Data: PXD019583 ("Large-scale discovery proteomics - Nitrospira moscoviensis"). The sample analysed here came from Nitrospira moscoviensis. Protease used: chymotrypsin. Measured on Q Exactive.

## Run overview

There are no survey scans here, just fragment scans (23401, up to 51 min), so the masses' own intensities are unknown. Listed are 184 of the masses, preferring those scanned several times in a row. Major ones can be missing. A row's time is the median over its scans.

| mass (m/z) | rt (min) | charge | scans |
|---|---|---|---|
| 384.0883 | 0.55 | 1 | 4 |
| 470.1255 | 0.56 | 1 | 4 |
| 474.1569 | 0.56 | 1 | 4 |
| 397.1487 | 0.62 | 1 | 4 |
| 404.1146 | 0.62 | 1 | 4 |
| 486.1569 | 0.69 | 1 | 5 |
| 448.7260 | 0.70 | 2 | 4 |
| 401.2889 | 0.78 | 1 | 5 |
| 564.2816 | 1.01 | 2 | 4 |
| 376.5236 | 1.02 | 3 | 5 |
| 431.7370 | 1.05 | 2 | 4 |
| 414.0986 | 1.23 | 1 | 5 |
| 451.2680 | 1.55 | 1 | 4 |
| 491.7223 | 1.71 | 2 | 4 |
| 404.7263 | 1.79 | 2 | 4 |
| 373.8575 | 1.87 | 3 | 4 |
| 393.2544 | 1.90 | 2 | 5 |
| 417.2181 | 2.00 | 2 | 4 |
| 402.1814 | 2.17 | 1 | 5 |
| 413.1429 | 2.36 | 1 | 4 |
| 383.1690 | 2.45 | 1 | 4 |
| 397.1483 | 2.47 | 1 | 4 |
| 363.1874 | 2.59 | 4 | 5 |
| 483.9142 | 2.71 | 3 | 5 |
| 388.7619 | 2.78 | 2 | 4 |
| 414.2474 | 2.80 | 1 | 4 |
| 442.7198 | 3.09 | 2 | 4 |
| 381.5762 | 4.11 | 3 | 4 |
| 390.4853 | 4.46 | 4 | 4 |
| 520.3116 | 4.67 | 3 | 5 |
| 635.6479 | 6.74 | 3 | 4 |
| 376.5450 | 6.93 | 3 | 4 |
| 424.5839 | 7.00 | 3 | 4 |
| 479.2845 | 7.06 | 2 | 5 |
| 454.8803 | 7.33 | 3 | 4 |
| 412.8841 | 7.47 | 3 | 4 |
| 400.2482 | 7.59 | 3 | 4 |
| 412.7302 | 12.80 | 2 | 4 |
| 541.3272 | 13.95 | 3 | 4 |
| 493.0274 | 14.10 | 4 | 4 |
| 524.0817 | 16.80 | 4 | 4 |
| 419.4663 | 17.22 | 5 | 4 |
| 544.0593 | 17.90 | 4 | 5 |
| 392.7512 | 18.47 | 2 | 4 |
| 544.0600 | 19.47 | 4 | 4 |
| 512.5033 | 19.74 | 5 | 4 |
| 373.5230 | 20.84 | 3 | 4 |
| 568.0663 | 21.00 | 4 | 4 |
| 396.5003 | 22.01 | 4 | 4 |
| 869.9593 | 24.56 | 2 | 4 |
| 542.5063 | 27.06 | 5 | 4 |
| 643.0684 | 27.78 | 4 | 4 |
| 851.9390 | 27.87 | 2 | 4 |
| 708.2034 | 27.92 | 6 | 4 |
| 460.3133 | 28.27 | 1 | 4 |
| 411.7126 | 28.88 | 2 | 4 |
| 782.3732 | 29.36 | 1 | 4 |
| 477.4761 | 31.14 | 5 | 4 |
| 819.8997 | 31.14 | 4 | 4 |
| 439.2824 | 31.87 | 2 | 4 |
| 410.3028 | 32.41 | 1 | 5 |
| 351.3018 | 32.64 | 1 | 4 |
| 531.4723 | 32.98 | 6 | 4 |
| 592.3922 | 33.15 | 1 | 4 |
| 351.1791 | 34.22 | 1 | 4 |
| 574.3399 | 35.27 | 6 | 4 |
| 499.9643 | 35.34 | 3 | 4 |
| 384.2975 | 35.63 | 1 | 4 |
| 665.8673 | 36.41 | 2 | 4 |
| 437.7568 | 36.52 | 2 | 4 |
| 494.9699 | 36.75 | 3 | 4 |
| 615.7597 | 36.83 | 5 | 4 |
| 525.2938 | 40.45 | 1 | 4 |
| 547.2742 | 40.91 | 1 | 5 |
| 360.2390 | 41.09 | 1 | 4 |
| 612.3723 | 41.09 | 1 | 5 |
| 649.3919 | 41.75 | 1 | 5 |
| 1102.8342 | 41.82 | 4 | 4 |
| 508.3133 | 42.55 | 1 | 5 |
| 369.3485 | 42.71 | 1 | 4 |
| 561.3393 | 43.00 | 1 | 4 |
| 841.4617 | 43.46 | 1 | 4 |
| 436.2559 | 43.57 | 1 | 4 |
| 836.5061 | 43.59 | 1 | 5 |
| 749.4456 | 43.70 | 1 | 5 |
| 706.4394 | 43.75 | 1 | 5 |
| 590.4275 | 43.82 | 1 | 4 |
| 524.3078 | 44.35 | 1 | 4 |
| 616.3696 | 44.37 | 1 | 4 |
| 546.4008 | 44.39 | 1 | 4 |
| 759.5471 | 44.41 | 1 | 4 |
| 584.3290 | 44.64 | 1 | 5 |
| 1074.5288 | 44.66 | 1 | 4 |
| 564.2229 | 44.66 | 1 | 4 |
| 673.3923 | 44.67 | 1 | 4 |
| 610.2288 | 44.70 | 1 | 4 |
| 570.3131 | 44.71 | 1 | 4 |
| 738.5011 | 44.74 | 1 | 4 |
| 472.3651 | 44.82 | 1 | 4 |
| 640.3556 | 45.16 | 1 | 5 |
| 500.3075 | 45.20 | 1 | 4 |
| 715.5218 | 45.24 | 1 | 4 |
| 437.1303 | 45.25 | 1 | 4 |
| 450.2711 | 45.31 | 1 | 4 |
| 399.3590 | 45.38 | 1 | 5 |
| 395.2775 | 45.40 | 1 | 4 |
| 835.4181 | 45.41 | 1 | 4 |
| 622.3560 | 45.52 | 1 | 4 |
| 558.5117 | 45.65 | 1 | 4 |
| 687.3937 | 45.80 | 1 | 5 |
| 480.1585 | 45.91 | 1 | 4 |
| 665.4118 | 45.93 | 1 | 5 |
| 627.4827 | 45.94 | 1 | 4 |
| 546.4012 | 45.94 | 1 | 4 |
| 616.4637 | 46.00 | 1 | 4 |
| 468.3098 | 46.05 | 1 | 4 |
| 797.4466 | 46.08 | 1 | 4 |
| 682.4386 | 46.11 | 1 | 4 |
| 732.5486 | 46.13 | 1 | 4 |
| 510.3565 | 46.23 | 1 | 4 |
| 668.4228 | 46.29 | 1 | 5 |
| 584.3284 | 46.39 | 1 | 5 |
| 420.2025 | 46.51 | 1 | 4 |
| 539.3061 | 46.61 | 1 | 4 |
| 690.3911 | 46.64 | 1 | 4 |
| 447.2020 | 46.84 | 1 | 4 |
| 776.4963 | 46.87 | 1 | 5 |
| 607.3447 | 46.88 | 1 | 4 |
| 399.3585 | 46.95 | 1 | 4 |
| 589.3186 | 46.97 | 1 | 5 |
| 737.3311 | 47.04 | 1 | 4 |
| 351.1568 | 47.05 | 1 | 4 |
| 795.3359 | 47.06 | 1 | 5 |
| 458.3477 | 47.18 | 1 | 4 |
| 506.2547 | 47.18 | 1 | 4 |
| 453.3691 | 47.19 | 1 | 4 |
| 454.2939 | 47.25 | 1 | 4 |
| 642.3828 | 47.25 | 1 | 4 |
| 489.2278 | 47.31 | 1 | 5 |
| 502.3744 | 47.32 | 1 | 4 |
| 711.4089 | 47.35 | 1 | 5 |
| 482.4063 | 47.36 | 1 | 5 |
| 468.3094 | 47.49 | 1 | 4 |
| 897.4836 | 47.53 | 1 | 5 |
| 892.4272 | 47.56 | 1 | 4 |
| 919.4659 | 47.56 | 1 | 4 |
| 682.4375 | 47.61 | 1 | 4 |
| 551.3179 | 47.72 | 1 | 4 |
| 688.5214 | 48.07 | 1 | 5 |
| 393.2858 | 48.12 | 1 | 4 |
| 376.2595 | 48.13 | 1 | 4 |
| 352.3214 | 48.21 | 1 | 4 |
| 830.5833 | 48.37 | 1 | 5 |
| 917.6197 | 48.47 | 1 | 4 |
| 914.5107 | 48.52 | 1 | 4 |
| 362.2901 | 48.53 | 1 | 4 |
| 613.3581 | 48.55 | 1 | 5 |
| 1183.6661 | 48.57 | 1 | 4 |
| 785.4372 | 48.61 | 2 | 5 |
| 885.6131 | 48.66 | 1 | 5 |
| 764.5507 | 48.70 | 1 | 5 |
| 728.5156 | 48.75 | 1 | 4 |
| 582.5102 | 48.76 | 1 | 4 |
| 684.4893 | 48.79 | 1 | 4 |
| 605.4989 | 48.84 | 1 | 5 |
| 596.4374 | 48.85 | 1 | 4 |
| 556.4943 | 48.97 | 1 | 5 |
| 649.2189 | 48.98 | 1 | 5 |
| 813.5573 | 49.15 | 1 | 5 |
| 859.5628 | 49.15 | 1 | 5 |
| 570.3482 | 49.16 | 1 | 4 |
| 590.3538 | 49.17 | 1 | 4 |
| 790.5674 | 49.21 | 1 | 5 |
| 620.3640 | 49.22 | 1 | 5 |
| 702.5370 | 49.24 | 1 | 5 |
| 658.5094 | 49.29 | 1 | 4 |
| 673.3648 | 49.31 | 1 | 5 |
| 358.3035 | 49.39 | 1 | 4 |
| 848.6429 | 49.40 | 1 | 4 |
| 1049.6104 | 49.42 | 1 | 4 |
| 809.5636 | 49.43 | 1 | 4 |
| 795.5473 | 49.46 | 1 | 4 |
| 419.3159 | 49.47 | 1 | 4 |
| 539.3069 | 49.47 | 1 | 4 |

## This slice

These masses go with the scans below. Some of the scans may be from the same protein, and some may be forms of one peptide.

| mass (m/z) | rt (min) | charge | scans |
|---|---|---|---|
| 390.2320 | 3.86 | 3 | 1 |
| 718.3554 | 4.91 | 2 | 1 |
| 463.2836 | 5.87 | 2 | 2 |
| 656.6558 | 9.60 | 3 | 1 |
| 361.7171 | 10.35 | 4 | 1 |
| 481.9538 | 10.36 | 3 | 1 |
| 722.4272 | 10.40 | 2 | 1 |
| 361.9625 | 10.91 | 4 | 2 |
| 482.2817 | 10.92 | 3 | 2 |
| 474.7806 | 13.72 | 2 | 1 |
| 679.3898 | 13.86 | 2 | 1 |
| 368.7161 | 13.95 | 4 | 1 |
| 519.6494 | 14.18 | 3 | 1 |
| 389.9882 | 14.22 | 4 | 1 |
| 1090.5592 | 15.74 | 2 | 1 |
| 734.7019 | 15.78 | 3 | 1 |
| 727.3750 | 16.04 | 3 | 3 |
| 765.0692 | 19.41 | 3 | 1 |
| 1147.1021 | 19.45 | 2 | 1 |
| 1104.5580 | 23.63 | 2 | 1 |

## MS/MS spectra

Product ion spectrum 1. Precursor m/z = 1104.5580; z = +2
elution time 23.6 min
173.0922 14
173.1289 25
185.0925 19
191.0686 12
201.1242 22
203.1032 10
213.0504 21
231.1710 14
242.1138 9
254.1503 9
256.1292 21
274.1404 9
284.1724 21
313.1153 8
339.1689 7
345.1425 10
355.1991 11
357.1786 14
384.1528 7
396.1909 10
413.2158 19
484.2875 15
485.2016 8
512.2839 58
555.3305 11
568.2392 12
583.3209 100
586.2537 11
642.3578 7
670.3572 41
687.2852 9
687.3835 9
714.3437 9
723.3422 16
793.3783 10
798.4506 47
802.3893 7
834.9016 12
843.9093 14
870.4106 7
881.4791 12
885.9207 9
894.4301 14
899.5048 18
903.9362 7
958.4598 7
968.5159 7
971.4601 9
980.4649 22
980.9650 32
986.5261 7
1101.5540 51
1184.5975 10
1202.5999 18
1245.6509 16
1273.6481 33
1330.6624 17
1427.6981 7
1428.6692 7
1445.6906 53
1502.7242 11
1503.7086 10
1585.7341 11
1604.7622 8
Match: [Formyl]-VREVASKTSDTAGDGTTTATVL (confidence 0.90)
Source protein: Chaperonin GroEL (groEL, A0A0K2G9S5)
Fragment annotation:
173.0922 TA internal
173.1289 TV-28 internal
185.0925 TT-18 internal
201.1242 TV internal
203.1032 TT internal
231.1710 y2
256.1292 TTA-18 internal
274.1404 TTA internal
284.1724 b2
345.1425 DTAG internal
396.1909 b3-17
413.2158 b3
484.2875 a4
512.2839 b4
555.3305 a5
583.3209 b5
642.3578 a6
670.3572 b6
714.3437 b14-18^2+
723.3422 b14^2+
793.3783 b16-18^2+
798.4506 b7
802.3893 b16^2+
843.9093 b17-18^2+
881.4791 b8-18
894.4301 b18-18^2+
899.5048 b8
968.5159 b9-18
980.4649 b20-18^2+
980.9650 b20-17^2+
986.5261 b9
1101.5540 b10
1184.5975 b11-18
1202.5999 b11
1245.6509 a12
1273.6481 b12
1330.6624 b13
1427.6981 b14-18
1428.6692 b14-17
1445.6906 b14
1502.7242 b15
1585.7341 b16-18

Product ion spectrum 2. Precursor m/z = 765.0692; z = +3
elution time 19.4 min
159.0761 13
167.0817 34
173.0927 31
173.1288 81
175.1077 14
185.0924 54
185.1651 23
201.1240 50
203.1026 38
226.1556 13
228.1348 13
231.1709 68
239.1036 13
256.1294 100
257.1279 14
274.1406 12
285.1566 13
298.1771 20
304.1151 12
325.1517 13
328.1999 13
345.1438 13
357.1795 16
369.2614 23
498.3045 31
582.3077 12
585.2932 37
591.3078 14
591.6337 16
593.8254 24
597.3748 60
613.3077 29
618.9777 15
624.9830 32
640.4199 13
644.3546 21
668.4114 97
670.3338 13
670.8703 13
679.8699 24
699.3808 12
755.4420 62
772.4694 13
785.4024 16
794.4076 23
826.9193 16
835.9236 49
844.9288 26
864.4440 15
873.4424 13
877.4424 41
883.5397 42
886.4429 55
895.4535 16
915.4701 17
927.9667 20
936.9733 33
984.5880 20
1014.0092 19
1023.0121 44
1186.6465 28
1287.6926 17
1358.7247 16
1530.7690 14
Relative to scan 1, the neutral mass is about 85.08 Da heavier. Recurring here: that scan's y2. Moved by the same mass: that scan's b2 to 369.2614 (b3 here), b3 to 498.3045 (b4 here), b4 to 597.3748 (b5 here), b5 to 668.4114 (b6 here), b6 to 755.4420 (b7 here).
Match: LVREVASKTSDTAGDGTTTATVL (confidence 0.99)
Source protein: Chaperonin GroEL (groEL, A0A0K2G9S5)
Fragment annotation:
159.0761 AS internal
173.0927 TA internal
173.1288 TV-28 internal
175.1077 TT-28 internal
185.0924 TT-18 internal
185.1651 a2
201.1240 TV internal
203.1026 TT internal
231.1709 y2
256.1294 TTA-18 internal
274.1406 TTA internal
304.1151 TSD internal
345.1438 DTAG internal
369.2614 b3
498.3045 b4
593.8254 b11^2+
597.3748 b5
640.4199 a6
644.3546 b12^2+
668.4114 b6
670.8703 b13-18^2+
679.8699 b13^2+
699.3808 b14-18^2+
755.4420 b7
785.4024 b16-18^2+
794.4076 b16^2+
835.9236 b17-18^2+
844.9288 b17^2+
883.5397 b8
886.4429 b18-18^2+
895.4535 b18^2+
936.9733 b19-18^2+
984.5880 b9
1023.0121 b21-18^2+
1186.6465 b11
1287.6926 b12
1358.7247 b13
1530.7690 b15

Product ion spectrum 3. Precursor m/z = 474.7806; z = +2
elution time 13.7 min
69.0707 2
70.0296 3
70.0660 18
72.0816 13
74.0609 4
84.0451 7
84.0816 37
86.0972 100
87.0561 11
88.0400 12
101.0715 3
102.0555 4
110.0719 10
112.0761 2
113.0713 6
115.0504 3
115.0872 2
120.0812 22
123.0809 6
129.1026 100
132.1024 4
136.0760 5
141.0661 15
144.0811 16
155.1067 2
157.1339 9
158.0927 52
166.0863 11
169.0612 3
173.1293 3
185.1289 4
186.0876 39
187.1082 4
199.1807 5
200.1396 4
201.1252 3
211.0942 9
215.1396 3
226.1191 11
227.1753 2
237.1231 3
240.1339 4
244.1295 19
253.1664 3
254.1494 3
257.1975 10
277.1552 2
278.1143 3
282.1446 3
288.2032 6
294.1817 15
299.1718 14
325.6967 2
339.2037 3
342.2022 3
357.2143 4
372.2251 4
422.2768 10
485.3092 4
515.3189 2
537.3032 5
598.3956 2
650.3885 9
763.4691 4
Match: NAILDKKF (confidence 0.99)
Source protein: Chaperonin GroEL (groEL, A0A0K2G9S5)
Fragment annotation:
84.0816 immonium K-17
86.0972 immonium L/I
87.0561 a1
88.0400 immonium D
120.0812 immonium F
157.1339 AI-28 internal
158.0927 a2
166.0863 y1
169.0612 b2-17
185.1289 AI internal
186.0876 b2
199.1807 IL-28 internal
227.1753 IL internal
244.1295 DK internal
257.1975 KK internal
277.1552 y2-17
282.1446 b3-17
294.1817 y2
299.1718 b3
325.6967 y5^2+
342.2022 ILD internal
357.2143 LDK internal
372.2251 DKK internal
422.2768 y3
485.3092 LDKK internal
537.3032 y4
650.3885 y5
763.4691 y6

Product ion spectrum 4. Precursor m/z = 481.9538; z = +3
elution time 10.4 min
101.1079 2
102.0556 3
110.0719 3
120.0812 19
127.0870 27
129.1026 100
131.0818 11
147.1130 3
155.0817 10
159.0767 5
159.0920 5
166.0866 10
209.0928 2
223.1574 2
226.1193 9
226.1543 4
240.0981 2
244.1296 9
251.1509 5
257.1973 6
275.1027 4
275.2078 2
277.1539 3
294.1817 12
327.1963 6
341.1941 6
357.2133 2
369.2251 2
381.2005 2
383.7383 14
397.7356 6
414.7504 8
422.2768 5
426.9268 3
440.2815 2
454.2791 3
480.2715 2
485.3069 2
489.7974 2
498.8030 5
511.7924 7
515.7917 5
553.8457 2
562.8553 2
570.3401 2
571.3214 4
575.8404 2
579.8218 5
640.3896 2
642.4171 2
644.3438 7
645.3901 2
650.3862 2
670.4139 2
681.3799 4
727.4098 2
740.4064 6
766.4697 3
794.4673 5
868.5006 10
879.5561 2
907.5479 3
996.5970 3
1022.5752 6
Compared with scan 3, the neutral mass is about 495.29 Da heavier. Recurring here: scan 3's y1, y2, y3 and y5. Moved by the same mass: that scan's b2 to 681.3799 (b7 here), b3 to 794.4673 (b8 here).
Match: GPKGRNAILDKKF (confidence 0.99)
Source protein: Chaperonin GroEL (groEL, A0A0K2G9S5)
Fragment annotation:
101.1079 immonium K
120.0812 immonium F
127.0870 a2
155.0817 b2
166.0866 y1
277.1539 y2-17
294.1817 y2
341.1941 b7^2+
357.2133 LDK internal
397.7356 b8^2+
422.2768 y3
454.2791 b9^2+
485.3069 LDKK internal
511.7924 b10^2+
575.8404 b11^2+
645.3901 y11^2+
650.3862 y5
681.3799 b7
766.4697 a8
794.4673 b8
879.5561 a9
907.5479 b9
1022.5752 b10

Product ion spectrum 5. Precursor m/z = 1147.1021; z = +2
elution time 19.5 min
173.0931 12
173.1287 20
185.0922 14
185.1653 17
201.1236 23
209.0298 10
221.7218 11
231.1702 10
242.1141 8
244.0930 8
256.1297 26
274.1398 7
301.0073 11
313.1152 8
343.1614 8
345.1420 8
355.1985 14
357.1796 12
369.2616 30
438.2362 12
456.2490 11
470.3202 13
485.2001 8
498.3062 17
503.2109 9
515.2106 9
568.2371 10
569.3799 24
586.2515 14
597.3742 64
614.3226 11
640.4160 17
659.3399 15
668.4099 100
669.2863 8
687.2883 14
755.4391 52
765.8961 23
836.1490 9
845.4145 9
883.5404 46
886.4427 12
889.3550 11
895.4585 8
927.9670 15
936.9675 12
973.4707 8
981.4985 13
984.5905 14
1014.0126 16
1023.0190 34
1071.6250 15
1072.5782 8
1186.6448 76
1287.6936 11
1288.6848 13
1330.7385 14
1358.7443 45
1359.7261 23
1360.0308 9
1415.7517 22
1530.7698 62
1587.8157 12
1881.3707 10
The same neutral mass as scan 2, at another charge and at about the same time. Shared peaks include scan 2's b8, b9, b11, b12, b13, b15, b18^2+ and y2.
Match: LVREVASKTSDTAGDGTTTATVL (confidence 0.99)
Source protein: Chaperonin GroEL (groEL, A0A0K2G9S5)
Fragment annotation:
173.0931 TA internal
173.1287 TV-28 internal
185.1653 a2
201.1236 TV internal
231.1702 y2
244.0930 AGD internal
256.1297 TTA-18 internal
274.1398 TTA internal
345.1420 DTAG internal
369.2616 b3
498.3062 b4
569.3799 a5
597.3742 b5
640.4160 a6
668.4099 b6
755.4391 b7
765.8961 b15^2+
883.5404 b8
886.4427 b18-18^2+
895.4585 b18^2+
936.9675 b19-18^2+
981.4985 b20^2+
984.5905 b9
1023.0190 b21-18^2+
1071.6250 b10
1186.6448 b11
1287.6936 b12
1330.7385 a13
1358.7443 b13
1415.7517 b14
1530.7698 b15
1587.8157 b16

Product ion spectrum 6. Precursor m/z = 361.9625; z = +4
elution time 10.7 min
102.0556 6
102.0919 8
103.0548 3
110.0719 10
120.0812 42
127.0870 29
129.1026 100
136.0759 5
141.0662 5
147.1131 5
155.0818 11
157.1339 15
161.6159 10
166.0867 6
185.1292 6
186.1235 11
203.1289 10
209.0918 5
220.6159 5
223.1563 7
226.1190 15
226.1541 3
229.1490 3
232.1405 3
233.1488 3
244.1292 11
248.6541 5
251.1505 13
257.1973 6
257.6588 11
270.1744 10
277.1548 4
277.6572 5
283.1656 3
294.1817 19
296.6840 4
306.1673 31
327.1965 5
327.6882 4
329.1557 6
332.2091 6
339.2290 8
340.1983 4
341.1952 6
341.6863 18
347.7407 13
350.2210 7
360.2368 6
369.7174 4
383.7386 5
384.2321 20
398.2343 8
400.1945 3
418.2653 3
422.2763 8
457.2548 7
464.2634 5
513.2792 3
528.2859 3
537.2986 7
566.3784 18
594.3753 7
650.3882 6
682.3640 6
Relative to scan 4, this peptide measures about 0.98 Da heavier. Recurring here: that scan's b2, y1, y2, y3 and y5. Moved by the same mass, divided by the ion's charge: that scan's b7 to 682.3640, b7^2+ to 341.6863.
Match: GPKGRN[Deamidated]AILDKKF (confidence 0.95)
Source protein: Chaperonin GroEL (groEL, A0A0K2G9S5)
Fragment annotation:
120.0812 immonium F
127.0870 a2
155.0818 b2
166.0867 y1
203.1289 y3-17^2+
248.6541 b5^2+
277.1548 y2-17
294.1817 y2
306.1673 b6^2+
329.1557 GRN[Deamidated] internal
340.1983 b4
341.6863 b7^2+
400.1945 GRN[Deamidated]A internal
422.2763 y3
457.2548 KGRN[Deamidated] internal
537.2986 y4
650.3882 y5
682.3640 b7

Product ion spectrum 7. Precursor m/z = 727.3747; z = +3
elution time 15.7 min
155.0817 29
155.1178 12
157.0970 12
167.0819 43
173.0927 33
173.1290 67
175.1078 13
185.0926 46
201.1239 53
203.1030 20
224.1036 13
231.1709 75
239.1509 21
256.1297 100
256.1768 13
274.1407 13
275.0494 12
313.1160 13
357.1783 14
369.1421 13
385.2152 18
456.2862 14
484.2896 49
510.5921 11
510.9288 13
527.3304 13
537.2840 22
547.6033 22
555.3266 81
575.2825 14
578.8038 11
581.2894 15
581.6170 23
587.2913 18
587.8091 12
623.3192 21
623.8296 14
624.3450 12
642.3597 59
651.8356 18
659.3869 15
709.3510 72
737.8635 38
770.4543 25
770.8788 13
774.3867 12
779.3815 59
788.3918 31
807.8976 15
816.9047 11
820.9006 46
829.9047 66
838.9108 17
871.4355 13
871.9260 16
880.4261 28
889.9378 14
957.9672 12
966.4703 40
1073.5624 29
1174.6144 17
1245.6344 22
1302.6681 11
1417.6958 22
Against scan 1, the neutral mass is about 28.00 Da lighter. Shared peaks include that scan's y2. Shifted by that mass: scan 1's b2 to 256.1768, b4 to 484.2896, b5 to 555.3266, b6 to 642.3597, b7 to 770.4543.
Match: VREVASKTSDTAGDGTTTATVL (confidence 0.99)
Source protein: Chaperonin GroEL (groEL, A0A0K2G9S5)
Fragment annotation:
155.0817 TA-18 internal
173.0927 TA internal
173.1290 TV-28 internal
175.1078 TT-28 internal
185.0926 TT-18 internal
201.1239 TV internal
203.1030 TT internal
231.1709 y2
239.1509 b2-17
256.1297 TTA-18 internal
256.1768 b2
274.1407 TTA internal
484.2896 b4
527.3304 a5
537.2840 b10^2+
555.3266 b5
578.8038 b11-18^2+
587.8091 b11^2+
624.3450 b6-18
642.3597 b6
651.8356 b13^2+
709.3510 b14^2+
737.8635 b15^2+
770.4543 b7
779.3815 b16-18^2+
788.3918 b16^2+
829.9047 b17-18^2+
838.9108 b17^2+
880.4261 b18-18^2+
889.9378 y19-17^2+
966.4703 b20-18^2+
1073.5624 b10
1174.6144 b11
1302.6681 b13
1417.6958 b14

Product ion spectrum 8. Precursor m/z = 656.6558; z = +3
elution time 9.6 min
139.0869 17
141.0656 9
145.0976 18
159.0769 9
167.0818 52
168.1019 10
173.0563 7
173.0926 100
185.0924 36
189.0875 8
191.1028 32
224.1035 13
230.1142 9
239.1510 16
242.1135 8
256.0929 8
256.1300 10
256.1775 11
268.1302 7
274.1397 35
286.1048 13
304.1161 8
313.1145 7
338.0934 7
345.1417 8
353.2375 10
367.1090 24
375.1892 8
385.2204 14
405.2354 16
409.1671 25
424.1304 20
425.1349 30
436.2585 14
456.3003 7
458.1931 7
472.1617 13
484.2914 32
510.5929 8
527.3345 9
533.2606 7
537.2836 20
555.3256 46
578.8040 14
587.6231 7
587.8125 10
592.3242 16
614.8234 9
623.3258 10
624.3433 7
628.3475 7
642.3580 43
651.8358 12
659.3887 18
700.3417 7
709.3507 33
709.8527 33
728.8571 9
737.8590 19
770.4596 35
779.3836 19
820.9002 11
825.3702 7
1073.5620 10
Compared with scan 7, the neutral mass is about 212.16 Da lighter. The peaks in common include scan 7's b6, b7, b10, b10^2+, b11^2+, b13^2+, b14^2+ and b15^2+.
Match: VREVASKTSDTAGDGTTTAT (confidence 0.99)
Source protein: Chaperonin GroEL (groEL, A0A0K2G9S5)
Fragment annotation:
141.0656 AS-18 internal
159.0769 AS internal
173.0563 GD internal
173.0926 y2-18
189.0875 TS internal
191.1028 y2
230.1142 TAG internal
239.1510 b2-17
256.1775 b2
274.1397 y3-18
286.1048 TSD-18 internal
304.1161 TSD internal
345.1417 DTAG internal
375.1892 y4-18
385.2204 b3
436.2585 b8^2+
484.2914 b4
527.3345 a5
533.2606 y6-18
537.2836 b10^2+
555.3256 b5
578.8040 b11-18^2+
587.8125 b11^2+
623.3258 b12^2+
624.3433 b6-18
642.3580 b6
651.8358 b13^2+
700.3417 b14-18^2+
709.3507 b14^2+
709.8527 b14^2+ M+1
728.8571 b15-18^2+
737.8590 b15^2+
770.4596 b7
779.3836 b16-18^2+
1073.5620 b10

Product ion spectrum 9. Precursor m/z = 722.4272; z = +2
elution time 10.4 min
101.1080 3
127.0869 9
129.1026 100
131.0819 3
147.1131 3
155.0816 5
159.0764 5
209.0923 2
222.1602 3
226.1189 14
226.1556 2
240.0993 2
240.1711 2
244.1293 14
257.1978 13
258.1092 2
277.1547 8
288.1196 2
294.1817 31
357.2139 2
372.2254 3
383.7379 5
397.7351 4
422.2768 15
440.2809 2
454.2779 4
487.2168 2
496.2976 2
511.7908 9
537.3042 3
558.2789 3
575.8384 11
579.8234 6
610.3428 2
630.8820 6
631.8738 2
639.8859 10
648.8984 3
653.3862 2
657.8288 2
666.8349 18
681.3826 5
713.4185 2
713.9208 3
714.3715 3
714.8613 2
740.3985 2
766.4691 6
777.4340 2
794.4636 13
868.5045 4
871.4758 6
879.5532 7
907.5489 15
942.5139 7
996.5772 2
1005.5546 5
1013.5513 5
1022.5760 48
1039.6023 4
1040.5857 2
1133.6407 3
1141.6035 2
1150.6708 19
The same neutral mass as scan 4, in a different charge state and at about the same time. The peaks in common include that scan's b8^2+, b9, b9^2+, b10, b10^2+, b11^2+, y2 and y3.
Match: GPKGRNAILDKKF (confidence 0.99)
Source protein: Chaperonin GroEL (groEL, A0A0K2G9S5)
Fragment annotation:
101.1080 immonium K
127.0869 a2
155.0816 b2
226.1556 PK internal
244.1293 DK internal
257.1978 KK internal
277.1547 y2-17
294.1817 y2
357.2139 LDK internal
372.2254 DKK internal
397.7351 b8^2+
422.2768 y3
454.2779 b9^2+
496.2976 b5
511.7908 b10^2+
537.3042 y4
575.8384 b11^2+
610.3428 b6
630.8820 b12-18^2+
639.8859 b12^2+
653.3862 a7
681.3826 b7
713.4185 precursor-18^2+
713.9208 precursor-18^2+ M+1
766.4691 a8
777.4340 b8-17
794.4636 b8
879.5532 a9
907.5489 b9
1005.5546 b10-17
1022.5760 b10
1133.6407 b11-17
1150.6708 b11

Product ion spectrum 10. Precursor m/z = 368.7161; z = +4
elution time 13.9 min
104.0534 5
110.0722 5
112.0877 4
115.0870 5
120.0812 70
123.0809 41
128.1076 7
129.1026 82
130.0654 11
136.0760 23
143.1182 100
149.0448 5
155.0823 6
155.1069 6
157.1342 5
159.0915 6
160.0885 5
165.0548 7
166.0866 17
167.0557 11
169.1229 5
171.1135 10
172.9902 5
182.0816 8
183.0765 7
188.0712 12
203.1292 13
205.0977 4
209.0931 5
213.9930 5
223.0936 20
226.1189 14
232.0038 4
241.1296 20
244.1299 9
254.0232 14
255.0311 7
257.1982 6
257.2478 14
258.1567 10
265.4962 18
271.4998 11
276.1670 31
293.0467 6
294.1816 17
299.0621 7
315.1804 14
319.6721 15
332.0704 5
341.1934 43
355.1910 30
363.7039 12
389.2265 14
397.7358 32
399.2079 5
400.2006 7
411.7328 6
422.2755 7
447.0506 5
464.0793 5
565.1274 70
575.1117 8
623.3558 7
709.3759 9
Compared with scan 9, this peptide measures about 28.00 Da heavier. Shared peaks include that scan's y2 and y3. Moved by the same mass, divided by the ion's charge: scan 9's b2 to 183.0765, b7 to 709.3759, b8^2+ to 411.7328.
Match: [Formyl]-GPKGRNAILDKKF (confidence 0.75)
Source protein: Chaperonin GroEL (groEL, A0A0K2G9S5), if the peptide is right
Fragment annotation:
112.0877 immonium R-17
120.0812 immonium F
155.0823 a2
166.0866 y1
183.0765 b2
203.1292 y3-17^2+
294.1816 y2
319.6721 b6^2+
355.1910 b7^2+
411.7328 b8^2+
422.2755 y3
709.3759 b7

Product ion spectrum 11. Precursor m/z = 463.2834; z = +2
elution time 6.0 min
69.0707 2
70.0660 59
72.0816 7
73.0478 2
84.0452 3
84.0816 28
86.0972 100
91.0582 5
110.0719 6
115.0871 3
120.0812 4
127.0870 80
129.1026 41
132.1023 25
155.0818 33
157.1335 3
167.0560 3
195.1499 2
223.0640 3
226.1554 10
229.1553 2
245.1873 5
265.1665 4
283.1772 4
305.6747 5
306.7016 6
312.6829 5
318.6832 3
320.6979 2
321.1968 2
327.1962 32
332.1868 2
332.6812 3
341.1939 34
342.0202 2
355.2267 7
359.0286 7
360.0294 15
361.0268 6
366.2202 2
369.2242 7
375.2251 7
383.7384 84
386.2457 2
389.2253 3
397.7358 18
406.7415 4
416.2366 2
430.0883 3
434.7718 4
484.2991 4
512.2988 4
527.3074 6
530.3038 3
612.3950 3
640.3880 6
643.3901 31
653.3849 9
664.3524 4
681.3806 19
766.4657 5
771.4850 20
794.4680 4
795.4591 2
Relative to scan 4, the neutral mass is about 518.29 Da lighter. Shared peaks include that scan's b2, b7, b7^2+, b8 and b8^2+. Moved by the same mass, divided by the ion's charge: that scan's y5 to 132.1023 (y1 here), y11^2+ to 386.2457 (y7^2+ here).
Match: GPKGRNAIL (confidence 0.99)
Source protein: Chaperonin GroEL (groEL, A0A0K2G9S5)
Fragment annotation:
70.0660 immonium P
84.0816 immonium K-17
86.0972 immonium L/I
127.0870 a2
132.1023 y1
155.0818 b2
226.1554 PK internal
245.1873 y2
265.1665 b3-18
283.1772 b3
305.6747 b6^2+
332.1868 b7-18^2+
332.6812 b7-17^2+
341.1939 b7^2+
386.2457 y7^2+
389.2253 b8-17^2+
397.7358 b8^2+
434.7718 y8^2+
643.3901 y6
653.3849 a7
664.3524 b7-17
681.3806 b7
766.4657 a8
771.4850 y7
794.4680 b8

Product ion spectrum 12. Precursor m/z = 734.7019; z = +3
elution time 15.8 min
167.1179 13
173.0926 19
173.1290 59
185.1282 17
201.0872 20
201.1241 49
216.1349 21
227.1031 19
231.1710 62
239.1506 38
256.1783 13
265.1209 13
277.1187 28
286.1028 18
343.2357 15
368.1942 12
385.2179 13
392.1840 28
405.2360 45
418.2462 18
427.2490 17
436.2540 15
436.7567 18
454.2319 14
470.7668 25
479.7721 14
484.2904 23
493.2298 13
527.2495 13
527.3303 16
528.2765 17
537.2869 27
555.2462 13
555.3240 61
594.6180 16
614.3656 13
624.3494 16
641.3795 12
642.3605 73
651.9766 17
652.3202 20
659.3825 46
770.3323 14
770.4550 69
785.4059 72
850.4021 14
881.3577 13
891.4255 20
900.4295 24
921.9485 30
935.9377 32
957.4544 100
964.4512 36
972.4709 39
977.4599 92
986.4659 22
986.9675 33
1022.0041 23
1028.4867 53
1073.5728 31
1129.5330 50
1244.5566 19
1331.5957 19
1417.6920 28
Match: no reliable match

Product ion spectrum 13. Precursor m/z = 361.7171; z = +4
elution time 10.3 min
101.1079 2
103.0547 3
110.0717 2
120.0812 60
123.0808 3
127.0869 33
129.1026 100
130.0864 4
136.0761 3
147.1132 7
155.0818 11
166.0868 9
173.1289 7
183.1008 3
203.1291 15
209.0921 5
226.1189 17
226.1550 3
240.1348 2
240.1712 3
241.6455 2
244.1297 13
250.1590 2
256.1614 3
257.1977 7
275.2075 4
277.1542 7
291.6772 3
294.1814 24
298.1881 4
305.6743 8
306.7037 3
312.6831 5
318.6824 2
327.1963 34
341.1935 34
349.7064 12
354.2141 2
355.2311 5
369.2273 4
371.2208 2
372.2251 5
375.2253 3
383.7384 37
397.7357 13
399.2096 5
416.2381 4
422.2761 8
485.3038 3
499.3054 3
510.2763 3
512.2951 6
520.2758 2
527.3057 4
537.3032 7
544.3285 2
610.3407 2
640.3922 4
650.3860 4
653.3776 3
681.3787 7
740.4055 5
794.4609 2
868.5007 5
Same neutral mass as scan 4, in a different charge state and at about the same time. Recurring here: scan 4's b7, b7^2+, b8, b8^2+, y1, y2, y3 and y5.
Match: GPKGRNAILDKKF (confidence 0.99)
Source protein: Chaperonin GroEL (groEL, A0A0K2G9S5)
Fragment annotation:
101.1079 immonium K
120.0812 immonium F
127.0869 a2
155.0818 b2
166.0868 y1
203.1291 y3-17^2+
226.1550 PK internal
244.1297 DK internal
257.1977 KK internal
277.1542 y2-17
294.1814 y2
305.6743 b6^2+
341.1935 b7^2+
372.2251 DKK internal
397.7357 b8^2+
399.2096 GRNA internal
422.2761 y3
520.2758 y4-17
537.3032 y4
610.3407 b6
650.3860 y5
681.3787 b7
794.4609 b8

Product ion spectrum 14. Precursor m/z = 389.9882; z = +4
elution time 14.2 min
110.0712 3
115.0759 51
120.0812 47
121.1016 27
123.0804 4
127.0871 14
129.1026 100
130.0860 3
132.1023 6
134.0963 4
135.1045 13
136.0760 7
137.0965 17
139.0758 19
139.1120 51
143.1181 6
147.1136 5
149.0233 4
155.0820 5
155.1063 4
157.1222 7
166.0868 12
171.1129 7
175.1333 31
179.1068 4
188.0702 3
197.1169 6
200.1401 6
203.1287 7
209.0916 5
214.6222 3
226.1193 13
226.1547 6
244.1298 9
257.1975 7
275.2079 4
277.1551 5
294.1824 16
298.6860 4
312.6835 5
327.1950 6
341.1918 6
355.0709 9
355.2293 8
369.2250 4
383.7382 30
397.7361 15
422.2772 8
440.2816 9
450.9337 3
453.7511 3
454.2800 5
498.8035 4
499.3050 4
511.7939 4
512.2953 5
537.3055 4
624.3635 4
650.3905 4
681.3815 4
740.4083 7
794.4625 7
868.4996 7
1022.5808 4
Against scan 9, the neutral mass is about 113.08 Da heavier. Shared peaks include that scan's y2, y3 and y4. Moved by the same mass, divided by the ion's charge: scan 9's b7 to 794.4625 (b8 here), b8^2+ to 454.2800 (b9^2+ here).
Match: LGPKGRNAILDKKF (confidence 0.99)
Source protein: Chaperonin GroEL (groEL, A0A0K2G9S5)
Fragment annotation:
120.0812 immonium F
143.1181 a2
166.0868 y1
171.1129 b2
203.1287 y3-17^2+
277.1551 y2-17
294.1824 y2
397.7361 b8^2+
422.2772 y3
454.2800 b9^2+
537.3055 y4
624.3635 PKGRNA internal
650.3905 y5
794.4625 b8

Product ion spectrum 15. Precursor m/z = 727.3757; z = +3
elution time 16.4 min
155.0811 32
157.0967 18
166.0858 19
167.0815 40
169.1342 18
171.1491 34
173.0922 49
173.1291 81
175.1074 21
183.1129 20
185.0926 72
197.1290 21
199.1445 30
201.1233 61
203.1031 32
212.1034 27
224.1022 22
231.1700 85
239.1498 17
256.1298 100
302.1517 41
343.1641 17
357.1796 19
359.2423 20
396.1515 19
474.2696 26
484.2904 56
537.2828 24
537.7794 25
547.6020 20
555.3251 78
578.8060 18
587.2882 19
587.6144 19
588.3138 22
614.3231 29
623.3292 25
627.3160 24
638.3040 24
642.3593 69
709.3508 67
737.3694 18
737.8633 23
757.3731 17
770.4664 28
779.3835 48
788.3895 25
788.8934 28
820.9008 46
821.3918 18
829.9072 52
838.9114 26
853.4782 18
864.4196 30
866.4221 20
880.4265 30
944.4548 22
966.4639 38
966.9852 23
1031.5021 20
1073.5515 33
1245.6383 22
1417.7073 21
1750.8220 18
The same precursor as scan 7. Shared peaks include scan 7's b10, b10^2+, b14, b14^2+, b15^2+, b16^2+, b17^2+ and y2.
Match: VREVASKTSDTAGDGTTTATVL (confidence 0.99)
Source protein: Chaperonin GroEL (groEL, A0A0K2G9S5)
Fragment annotation:
231.1700 y2
239.1498 b2-17
484.2904 b4
537.2828 b10^2+
537.7794 b10^2+ M+1
555.3251 b5
578.8060 b11-18^2+
614.3231 b12-18^2+
623.3292 b12^2+
642.3593 b6
709.3508 b14^2+
737.8633 b15^2+
770.4664 b7
779.3835 b16-18^2+
788.3895 b16^2+
788.8934 b16^2+ M+1
829.9072 b17-18^2+
838.9114 b17^2+
853.4782 b8-18
880.4265 b18-18^2+
966.4639 b20-18^2+
1073.5515 b10
1245.6383 b12
1417.7073 b14

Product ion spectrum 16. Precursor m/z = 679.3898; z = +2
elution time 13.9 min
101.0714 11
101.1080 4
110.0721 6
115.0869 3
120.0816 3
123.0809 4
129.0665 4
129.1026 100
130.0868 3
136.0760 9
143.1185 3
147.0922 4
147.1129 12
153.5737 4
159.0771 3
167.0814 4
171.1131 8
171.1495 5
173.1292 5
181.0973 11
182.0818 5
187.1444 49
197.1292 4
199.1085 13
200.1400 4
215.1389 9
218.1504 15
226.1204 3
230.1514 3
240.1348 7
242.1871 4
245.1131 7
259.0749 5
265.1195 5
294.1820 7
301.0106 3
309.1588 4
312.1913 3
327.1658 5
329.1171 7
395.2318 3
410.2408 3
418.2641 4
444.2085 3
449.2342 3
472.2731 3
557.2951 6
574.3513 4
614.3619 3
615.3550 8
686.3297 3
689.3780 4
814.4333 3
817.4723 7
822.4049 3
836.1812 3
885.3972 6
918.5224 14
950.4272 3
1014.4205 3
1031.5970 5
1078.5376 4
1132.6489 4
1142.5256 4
Match: GAPTITKDGVTVAK (confidence 0.99)
Source protein: Chaperonin GroEL (groEL, A0A0K2G9S5)
Fragment annotation:
101.0714 a2
101.1080 immonium K
129.0665 b2
129.1026 y1-18
130.0868 y1-17
147.1129 y1
200.1400 y2-18
218.1504 y2
226.1204 b3
294.1820 PTI-18 internal
309.1588 b4-18
312.1913 PTI internal
327.1658 b4
418.2641 y4
574.3513 y6
615.3550 y12^2+
689.3780 y7
817.4723 y8
918.5224 y9
1031.5970 y10
1132.6489 y11

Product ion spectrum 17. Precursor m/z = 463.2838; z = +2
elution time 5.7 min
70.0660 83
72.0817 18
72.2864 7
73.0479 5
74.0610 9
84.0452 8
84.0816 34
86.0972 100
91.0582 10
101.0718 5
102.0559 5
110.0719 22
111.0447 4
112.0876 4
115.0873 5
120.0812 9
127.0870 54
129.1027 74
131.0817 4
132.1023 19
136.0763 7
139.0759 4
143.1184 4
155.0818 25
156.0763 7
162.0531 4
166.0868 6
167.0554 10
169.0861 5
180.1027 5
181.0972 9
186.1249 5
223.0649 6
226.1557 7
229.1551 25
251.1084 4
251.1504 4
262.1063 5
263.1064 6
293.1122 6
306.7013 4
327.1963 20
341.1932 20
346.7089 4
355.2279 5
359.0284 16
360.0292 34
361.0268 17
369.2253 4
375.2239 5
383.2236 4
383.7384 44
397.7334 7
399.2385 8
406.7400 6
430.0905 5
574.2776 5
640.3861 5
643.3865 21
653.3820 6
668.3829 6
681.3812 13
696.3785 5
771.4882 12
Same precursor as scan 11 and at about the same time. Shared peaks include scan 11's b2, b7, b7^2+, b8^2+, y1, y6 and y7.
Match: GPKGRNAIL (confidence 0.90)
Source protein: Chaperonin GroEL (groEL, A0A0K2G9S5)
Fragment annotation:
70.0660 immonium P
84.0816 immonium K-17
86.0972 immonium L/I
112.0876 immonium R-17
127.0870 a2
132.1023 y1
155.0818 b2
341.1932 b7^2+
397.7334 b8^2+
643.3865 y6
653.3820 a7
681.3812 b7
771.4882 y7

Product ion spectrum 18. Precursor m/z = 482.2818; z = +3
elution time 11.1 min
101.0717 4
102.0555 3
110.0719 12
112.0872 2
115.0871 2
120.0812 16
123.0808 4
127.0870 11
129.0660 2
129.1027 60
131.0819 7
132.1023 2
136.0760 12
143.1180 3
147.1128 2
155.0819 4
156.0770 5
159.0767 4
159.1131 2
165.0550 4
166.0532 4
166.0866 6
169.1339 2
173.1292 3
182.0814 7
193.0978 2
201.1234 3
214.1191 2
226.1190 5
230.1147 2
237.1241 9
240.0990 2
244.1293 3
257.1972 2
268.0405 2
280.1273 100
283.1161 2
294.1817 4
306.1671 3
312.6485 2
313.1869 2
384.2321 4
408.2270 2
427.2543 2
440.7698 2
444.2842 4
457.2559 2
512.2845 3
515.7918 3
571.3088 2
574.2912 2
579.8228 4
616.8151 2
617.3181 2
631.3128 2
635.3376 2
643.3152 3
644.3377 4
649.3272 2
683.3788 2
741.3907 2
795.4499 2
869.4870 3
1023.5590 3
The same neutral mass as scan 6, at another charge and at about the same time. Recurring here: scan 6's b2, b6^2+, y1 and y2.
Match: GPKGRN[Deamidated]AILDKKF (confidence 0.85)
Source protein: Chaperonin GroEL (groEL, A0A0K2G9S5)
Fragment annotation:
112.0872 immonium R-17
120.0812 immonium F
127.0870 a2
155.0819 b2
166.0866 y1
294.1817 y2
306.1671 b6^2+
512.2845 b10^2+
795.4499 b8
1023.5590 b10

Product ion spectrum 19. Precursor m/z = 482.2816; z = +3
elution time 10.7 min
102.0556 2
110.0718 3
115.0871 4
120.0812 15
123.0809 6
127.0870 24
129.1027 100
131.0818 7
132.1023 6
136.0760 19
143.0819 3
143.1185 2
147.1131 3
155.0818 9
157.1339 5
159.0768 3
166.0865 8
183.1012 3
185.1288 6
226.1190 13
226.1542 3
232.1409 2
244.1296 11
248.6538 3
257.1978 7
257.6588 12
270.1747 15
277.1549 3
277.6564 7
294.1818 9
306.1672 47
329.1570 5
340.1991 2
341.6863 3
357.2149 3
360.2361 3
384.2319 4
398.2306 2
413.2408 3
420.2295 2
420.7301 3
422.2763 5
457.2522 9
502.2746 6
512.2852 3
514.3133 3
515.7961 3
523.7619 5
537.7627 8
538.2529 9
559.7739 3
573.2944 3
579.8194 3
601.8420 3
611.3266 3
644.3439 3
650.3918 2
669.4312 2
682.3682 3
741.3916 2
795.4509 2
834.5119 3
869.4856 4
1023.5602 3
Same precursor as scan 18 and at about the same time. Shared peaks include that scan's b2, b6^2+, b8, b10, b10^2+, y1 and y2.
Match: GPKGRN[Deamidated]AILDKKF (confidence 0.99)
Source protein: Chaperonin GroEL (groEL, A0A0K2G9S5)
Fragment annotation:
120.0812 immonium F
127.0870 a2
155.0818 b2
166.0865 y1
248.6538 b5^2+
277.1549 y2-17
294.1818 y2
306.1672 b6^2+
329.1570 GRN[Deamidated] internal
340.1991 b4
341.6863 b7^2+
357.2149 LDK internal
398.2306 b8^2+
413.2408 N[Deamidated]AIL internal
422.2763 y3
457.2522 KGRN[Deamidated] internal
512.2852 b10^2+
611.3266 b6
650.3918 y5
682.3682 b7
795.4509 b8
834.5119 y7
1023.5602 b10

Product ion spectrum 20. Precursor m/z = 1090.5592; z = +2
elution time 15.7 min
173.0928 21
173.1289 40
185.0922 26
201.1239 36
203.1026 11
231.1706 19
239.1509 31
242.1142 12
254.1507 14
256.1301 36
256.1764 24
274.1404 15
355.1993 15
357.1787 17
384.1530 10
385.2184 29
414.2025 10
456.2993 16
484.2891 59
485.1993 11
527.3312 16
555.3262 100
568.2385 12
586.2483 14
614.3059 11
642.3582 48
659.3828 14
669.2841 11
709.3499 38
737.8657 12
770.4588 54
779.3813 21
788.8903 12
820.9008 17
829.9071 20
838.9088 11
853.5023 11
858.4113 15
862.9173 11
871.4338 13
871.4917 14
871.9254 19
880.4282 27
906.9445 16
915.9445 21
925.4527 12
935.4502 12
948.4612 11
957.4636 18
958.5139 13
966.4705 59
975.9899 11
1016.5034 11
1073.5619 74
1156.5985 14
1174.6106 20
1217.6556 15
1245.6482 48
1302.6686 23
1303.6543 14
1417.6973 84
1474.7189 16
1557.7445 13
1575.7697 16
The same neutral mass as scan 15, in a different charge state. Recurring here: scan 15's b7, b10, b12, b14, b14^2+, b15^2+, b17^2+ and y2.
Match: VREVASKTSDTAGDGTTTATVL (confidence 0.99)
Source protein: Chaperonin GroEL (groEL, A0A0K2G9S5)
Fragment annotation:
173.0928 TA internal
173.1289 TV-28 internal
185.0922 TT-18 internal
201.1239 TV internal
203.1026 TT internal
231.1706 y2
239.1509 b2-17
256.1301 TTA-18 internal
256.1764 b2
274.1404 TTA internal
385.2184 b3
484.2891 b4
527.3312 a5
555.3262 b5
642.3582 b6
709.3499 b14^2+
737.8657 b15^2+
770.4588 b7
779.3813 b16-18^2+
829.9071 b17-18^2+
838.9088 b17^2+
880.4282 b18-18^2+
915.9445 b19-18^2+
966.4705 b20-18^2+
1016.5034 b21-17^2+
1073.5619 b10
1156.5985 b11-18
1174.6106 b11
1217.6556 a12
1245.6482 b12
1302.6686 b13
1417.6973 b14
1474.7189 b15
1557.7445 b16-18
1575.7697 b16

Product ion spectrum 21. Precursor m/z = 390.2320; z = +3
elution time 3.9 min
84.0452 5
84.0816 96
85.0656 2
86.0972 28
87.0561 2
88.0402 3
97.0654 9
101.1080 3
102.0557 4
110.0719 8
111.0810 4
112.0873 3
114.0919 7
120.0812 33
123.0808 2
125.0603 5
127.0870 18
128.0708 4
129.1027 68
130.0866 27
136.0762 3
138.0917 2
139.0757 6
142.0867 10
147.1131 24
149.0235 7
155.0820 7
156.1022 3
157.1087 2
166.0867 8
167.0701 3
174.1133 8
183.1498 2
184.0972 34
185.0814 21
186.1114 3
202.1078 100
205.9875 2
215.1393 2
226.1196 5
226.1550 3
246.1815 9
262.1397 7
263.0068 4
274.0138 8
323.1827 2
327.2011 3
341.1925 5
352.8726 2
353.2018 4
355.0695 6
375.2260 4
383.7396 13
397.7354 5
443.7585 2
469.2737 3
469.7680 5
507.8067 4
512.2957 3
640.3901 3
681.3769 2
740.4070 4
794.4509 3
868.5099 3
Compared with scan 17, the neutral mass is about 243.12 Da heavier. Shared peaks include scan 17's b2, b7, b7^2+ and b8^2+. Moved by the same mass: scan 17's y1 to 375.2260 (y3 here).
Match: GPKGRNAILDK (confidence 0.99)
Source protein: Chaperonin GroEL (groEL, A0A0K2G9S5)
Fragment annotation:
84.0816 immonium K-17
86.0972 immonium L/I
87.0561 immonium N
88.0402 immonium D
101.1080 immonium K
112.0873 immonium R-17
127.0870 a2
129.1027 y1-18
130.0866 y1-17
147.1131 y1
155.0820 b2
262.1397 y2
341.1925 b7^2+
375.2260 y3
397.7354 b8^2+
443.7585 y8^2+
507.8067 y9^2+
681.3769 b7
868.5099 y8-18

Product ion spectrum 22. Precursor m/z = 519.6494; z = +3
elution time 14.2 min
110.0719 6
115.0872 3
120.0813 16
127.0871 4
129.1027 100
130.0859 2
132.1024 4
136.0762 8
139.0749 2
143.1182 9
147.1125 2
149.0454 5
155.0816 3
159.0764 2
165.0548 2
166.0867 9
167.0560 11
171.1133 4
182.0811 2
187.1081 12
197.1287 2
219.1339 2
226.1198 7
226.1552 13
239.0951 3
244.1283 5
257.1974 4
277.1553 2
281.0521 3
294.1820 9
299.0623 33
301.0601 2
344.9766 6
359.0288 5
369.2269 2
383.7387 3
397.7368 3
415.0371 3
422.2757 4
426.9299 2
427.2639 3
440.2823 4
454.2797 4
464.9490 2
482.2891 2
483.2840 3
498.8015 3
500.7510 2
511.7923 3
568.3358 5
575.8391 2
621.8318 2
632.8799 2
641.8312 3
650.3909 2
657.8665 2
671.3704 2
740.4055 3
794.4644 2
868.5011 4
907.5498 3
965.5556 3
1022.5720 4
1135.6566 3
Same neutral mass as scan 14, in a different charge state and at about the same time. Recurring here: that scan's b2, b8, b8^2+, b9^2+, y1, y2, y3 and y5.
Match: LGPKGRNAILDKKF (confidence 0.90)
Source protein: Chaperonin GroEL (groEL, A0A0K2G9S5)
Fragment annotation:
120.0813 immonium F
143.1182 a2
166.0867 y1
171.1133 b2
277.1553 y2-17
294.1820 y2
397.7368 b8^2+
422.2757 y3
454.2797 b9^2+
568.3358 b11^2+
650.3909 y5
794.4644 b8
907.5498 b9
1135.6566 b11

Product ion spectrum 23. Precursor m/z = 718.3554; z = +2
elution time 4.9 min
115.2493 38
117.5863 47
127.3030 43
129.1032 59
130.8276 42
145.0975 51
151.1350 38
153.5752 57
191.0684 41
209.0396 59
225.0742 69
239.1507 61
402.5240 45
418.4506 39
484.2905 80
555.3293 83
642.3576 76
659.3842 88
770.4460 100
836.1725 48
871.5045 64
Compared with scan 8, this peptide measures about 532.25 Da lighter. Shared peaks include scan 8's b4, b5, b6 and b7.
Match: VREVASKTSDTAGD (confidence 0.90)
Source protein: Chaperonin GroEL (groEL, A0A0K2G9S5)
Fragment annotation:
191.0684 y2
239.1507 b2-17
484.2905 b4
555.3293 b5
642.3576 b6
770.4460 b7
871.5045 b8

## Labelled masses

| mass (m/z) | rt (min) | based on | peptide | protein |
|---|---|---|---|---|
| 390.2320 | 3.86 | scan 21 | GPKGRNAILDK | groEL |
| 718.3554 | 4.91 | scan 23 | VREVASKTSDTAGD | groEL |
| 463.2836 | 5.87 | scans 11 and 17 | GPKGRNAIL | groEL |
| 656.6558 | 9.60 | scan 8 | VREVASKTSDTAGDGTTTAT | groEL |
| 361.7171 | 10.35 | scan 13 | GPKGRNAILDKKF | groEL |
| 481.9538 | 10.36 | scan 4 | GPKGRNAILDKKF | groEL |
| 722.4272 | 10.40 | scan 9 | GPKGRNAILDKKF | groEL |
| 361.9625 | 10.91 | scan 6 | GPKGRN[Deamidated]AILDKKF | groEL |
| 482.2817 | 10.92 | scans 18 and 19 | GPKGRN[Deamidated]AILDKKF | groEL |
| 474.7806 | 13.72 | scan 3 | NAILDKKF | groEL |
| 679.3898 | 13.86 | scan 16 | GAPTITKDGVTVAK | groEL |
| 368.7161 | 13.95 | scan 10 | [Formyl]-GPKGRNAILDKKF (uncertain) | groEL, if the peptide is right |
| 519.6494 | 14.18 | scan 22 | LGPKGRNAILDKKF | groEL |
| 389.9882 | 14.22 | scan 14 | LGPKGRNAILDKKF | groEL |
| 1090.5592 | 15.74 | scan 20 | VREVASKTSDTAGDGTTTATVL | groEL |
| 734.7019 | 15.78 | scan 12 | unlabelled | - |
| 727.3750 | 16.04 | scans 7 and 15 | VREVASKTSDTAGDGTTTATVL | groEL |
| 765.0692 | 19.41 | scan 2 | LVREVASKTSDTAGDGTTTATVL | groEL |
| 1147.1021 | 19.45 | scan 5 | LVREVASKTSDTAGDGTTTATVL | groEL |
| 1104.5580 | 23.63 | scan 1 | [Formyl]-VREVASKTSDTAGDGTTTATVL | groEL |

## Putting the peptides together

- Scans 1, 2, 3, 4, 5, 6, 7, 8, 9, 11, 13, 14, 15, 16, 17, 18, 19, 20, 21, 22 and 23: 10 peptides of Chaperonin GroEL (groEL, A0A0K2G9S5). These scans cover residues 30-57 and 72-94 of its 545 residues. Scan 10 may belong here too.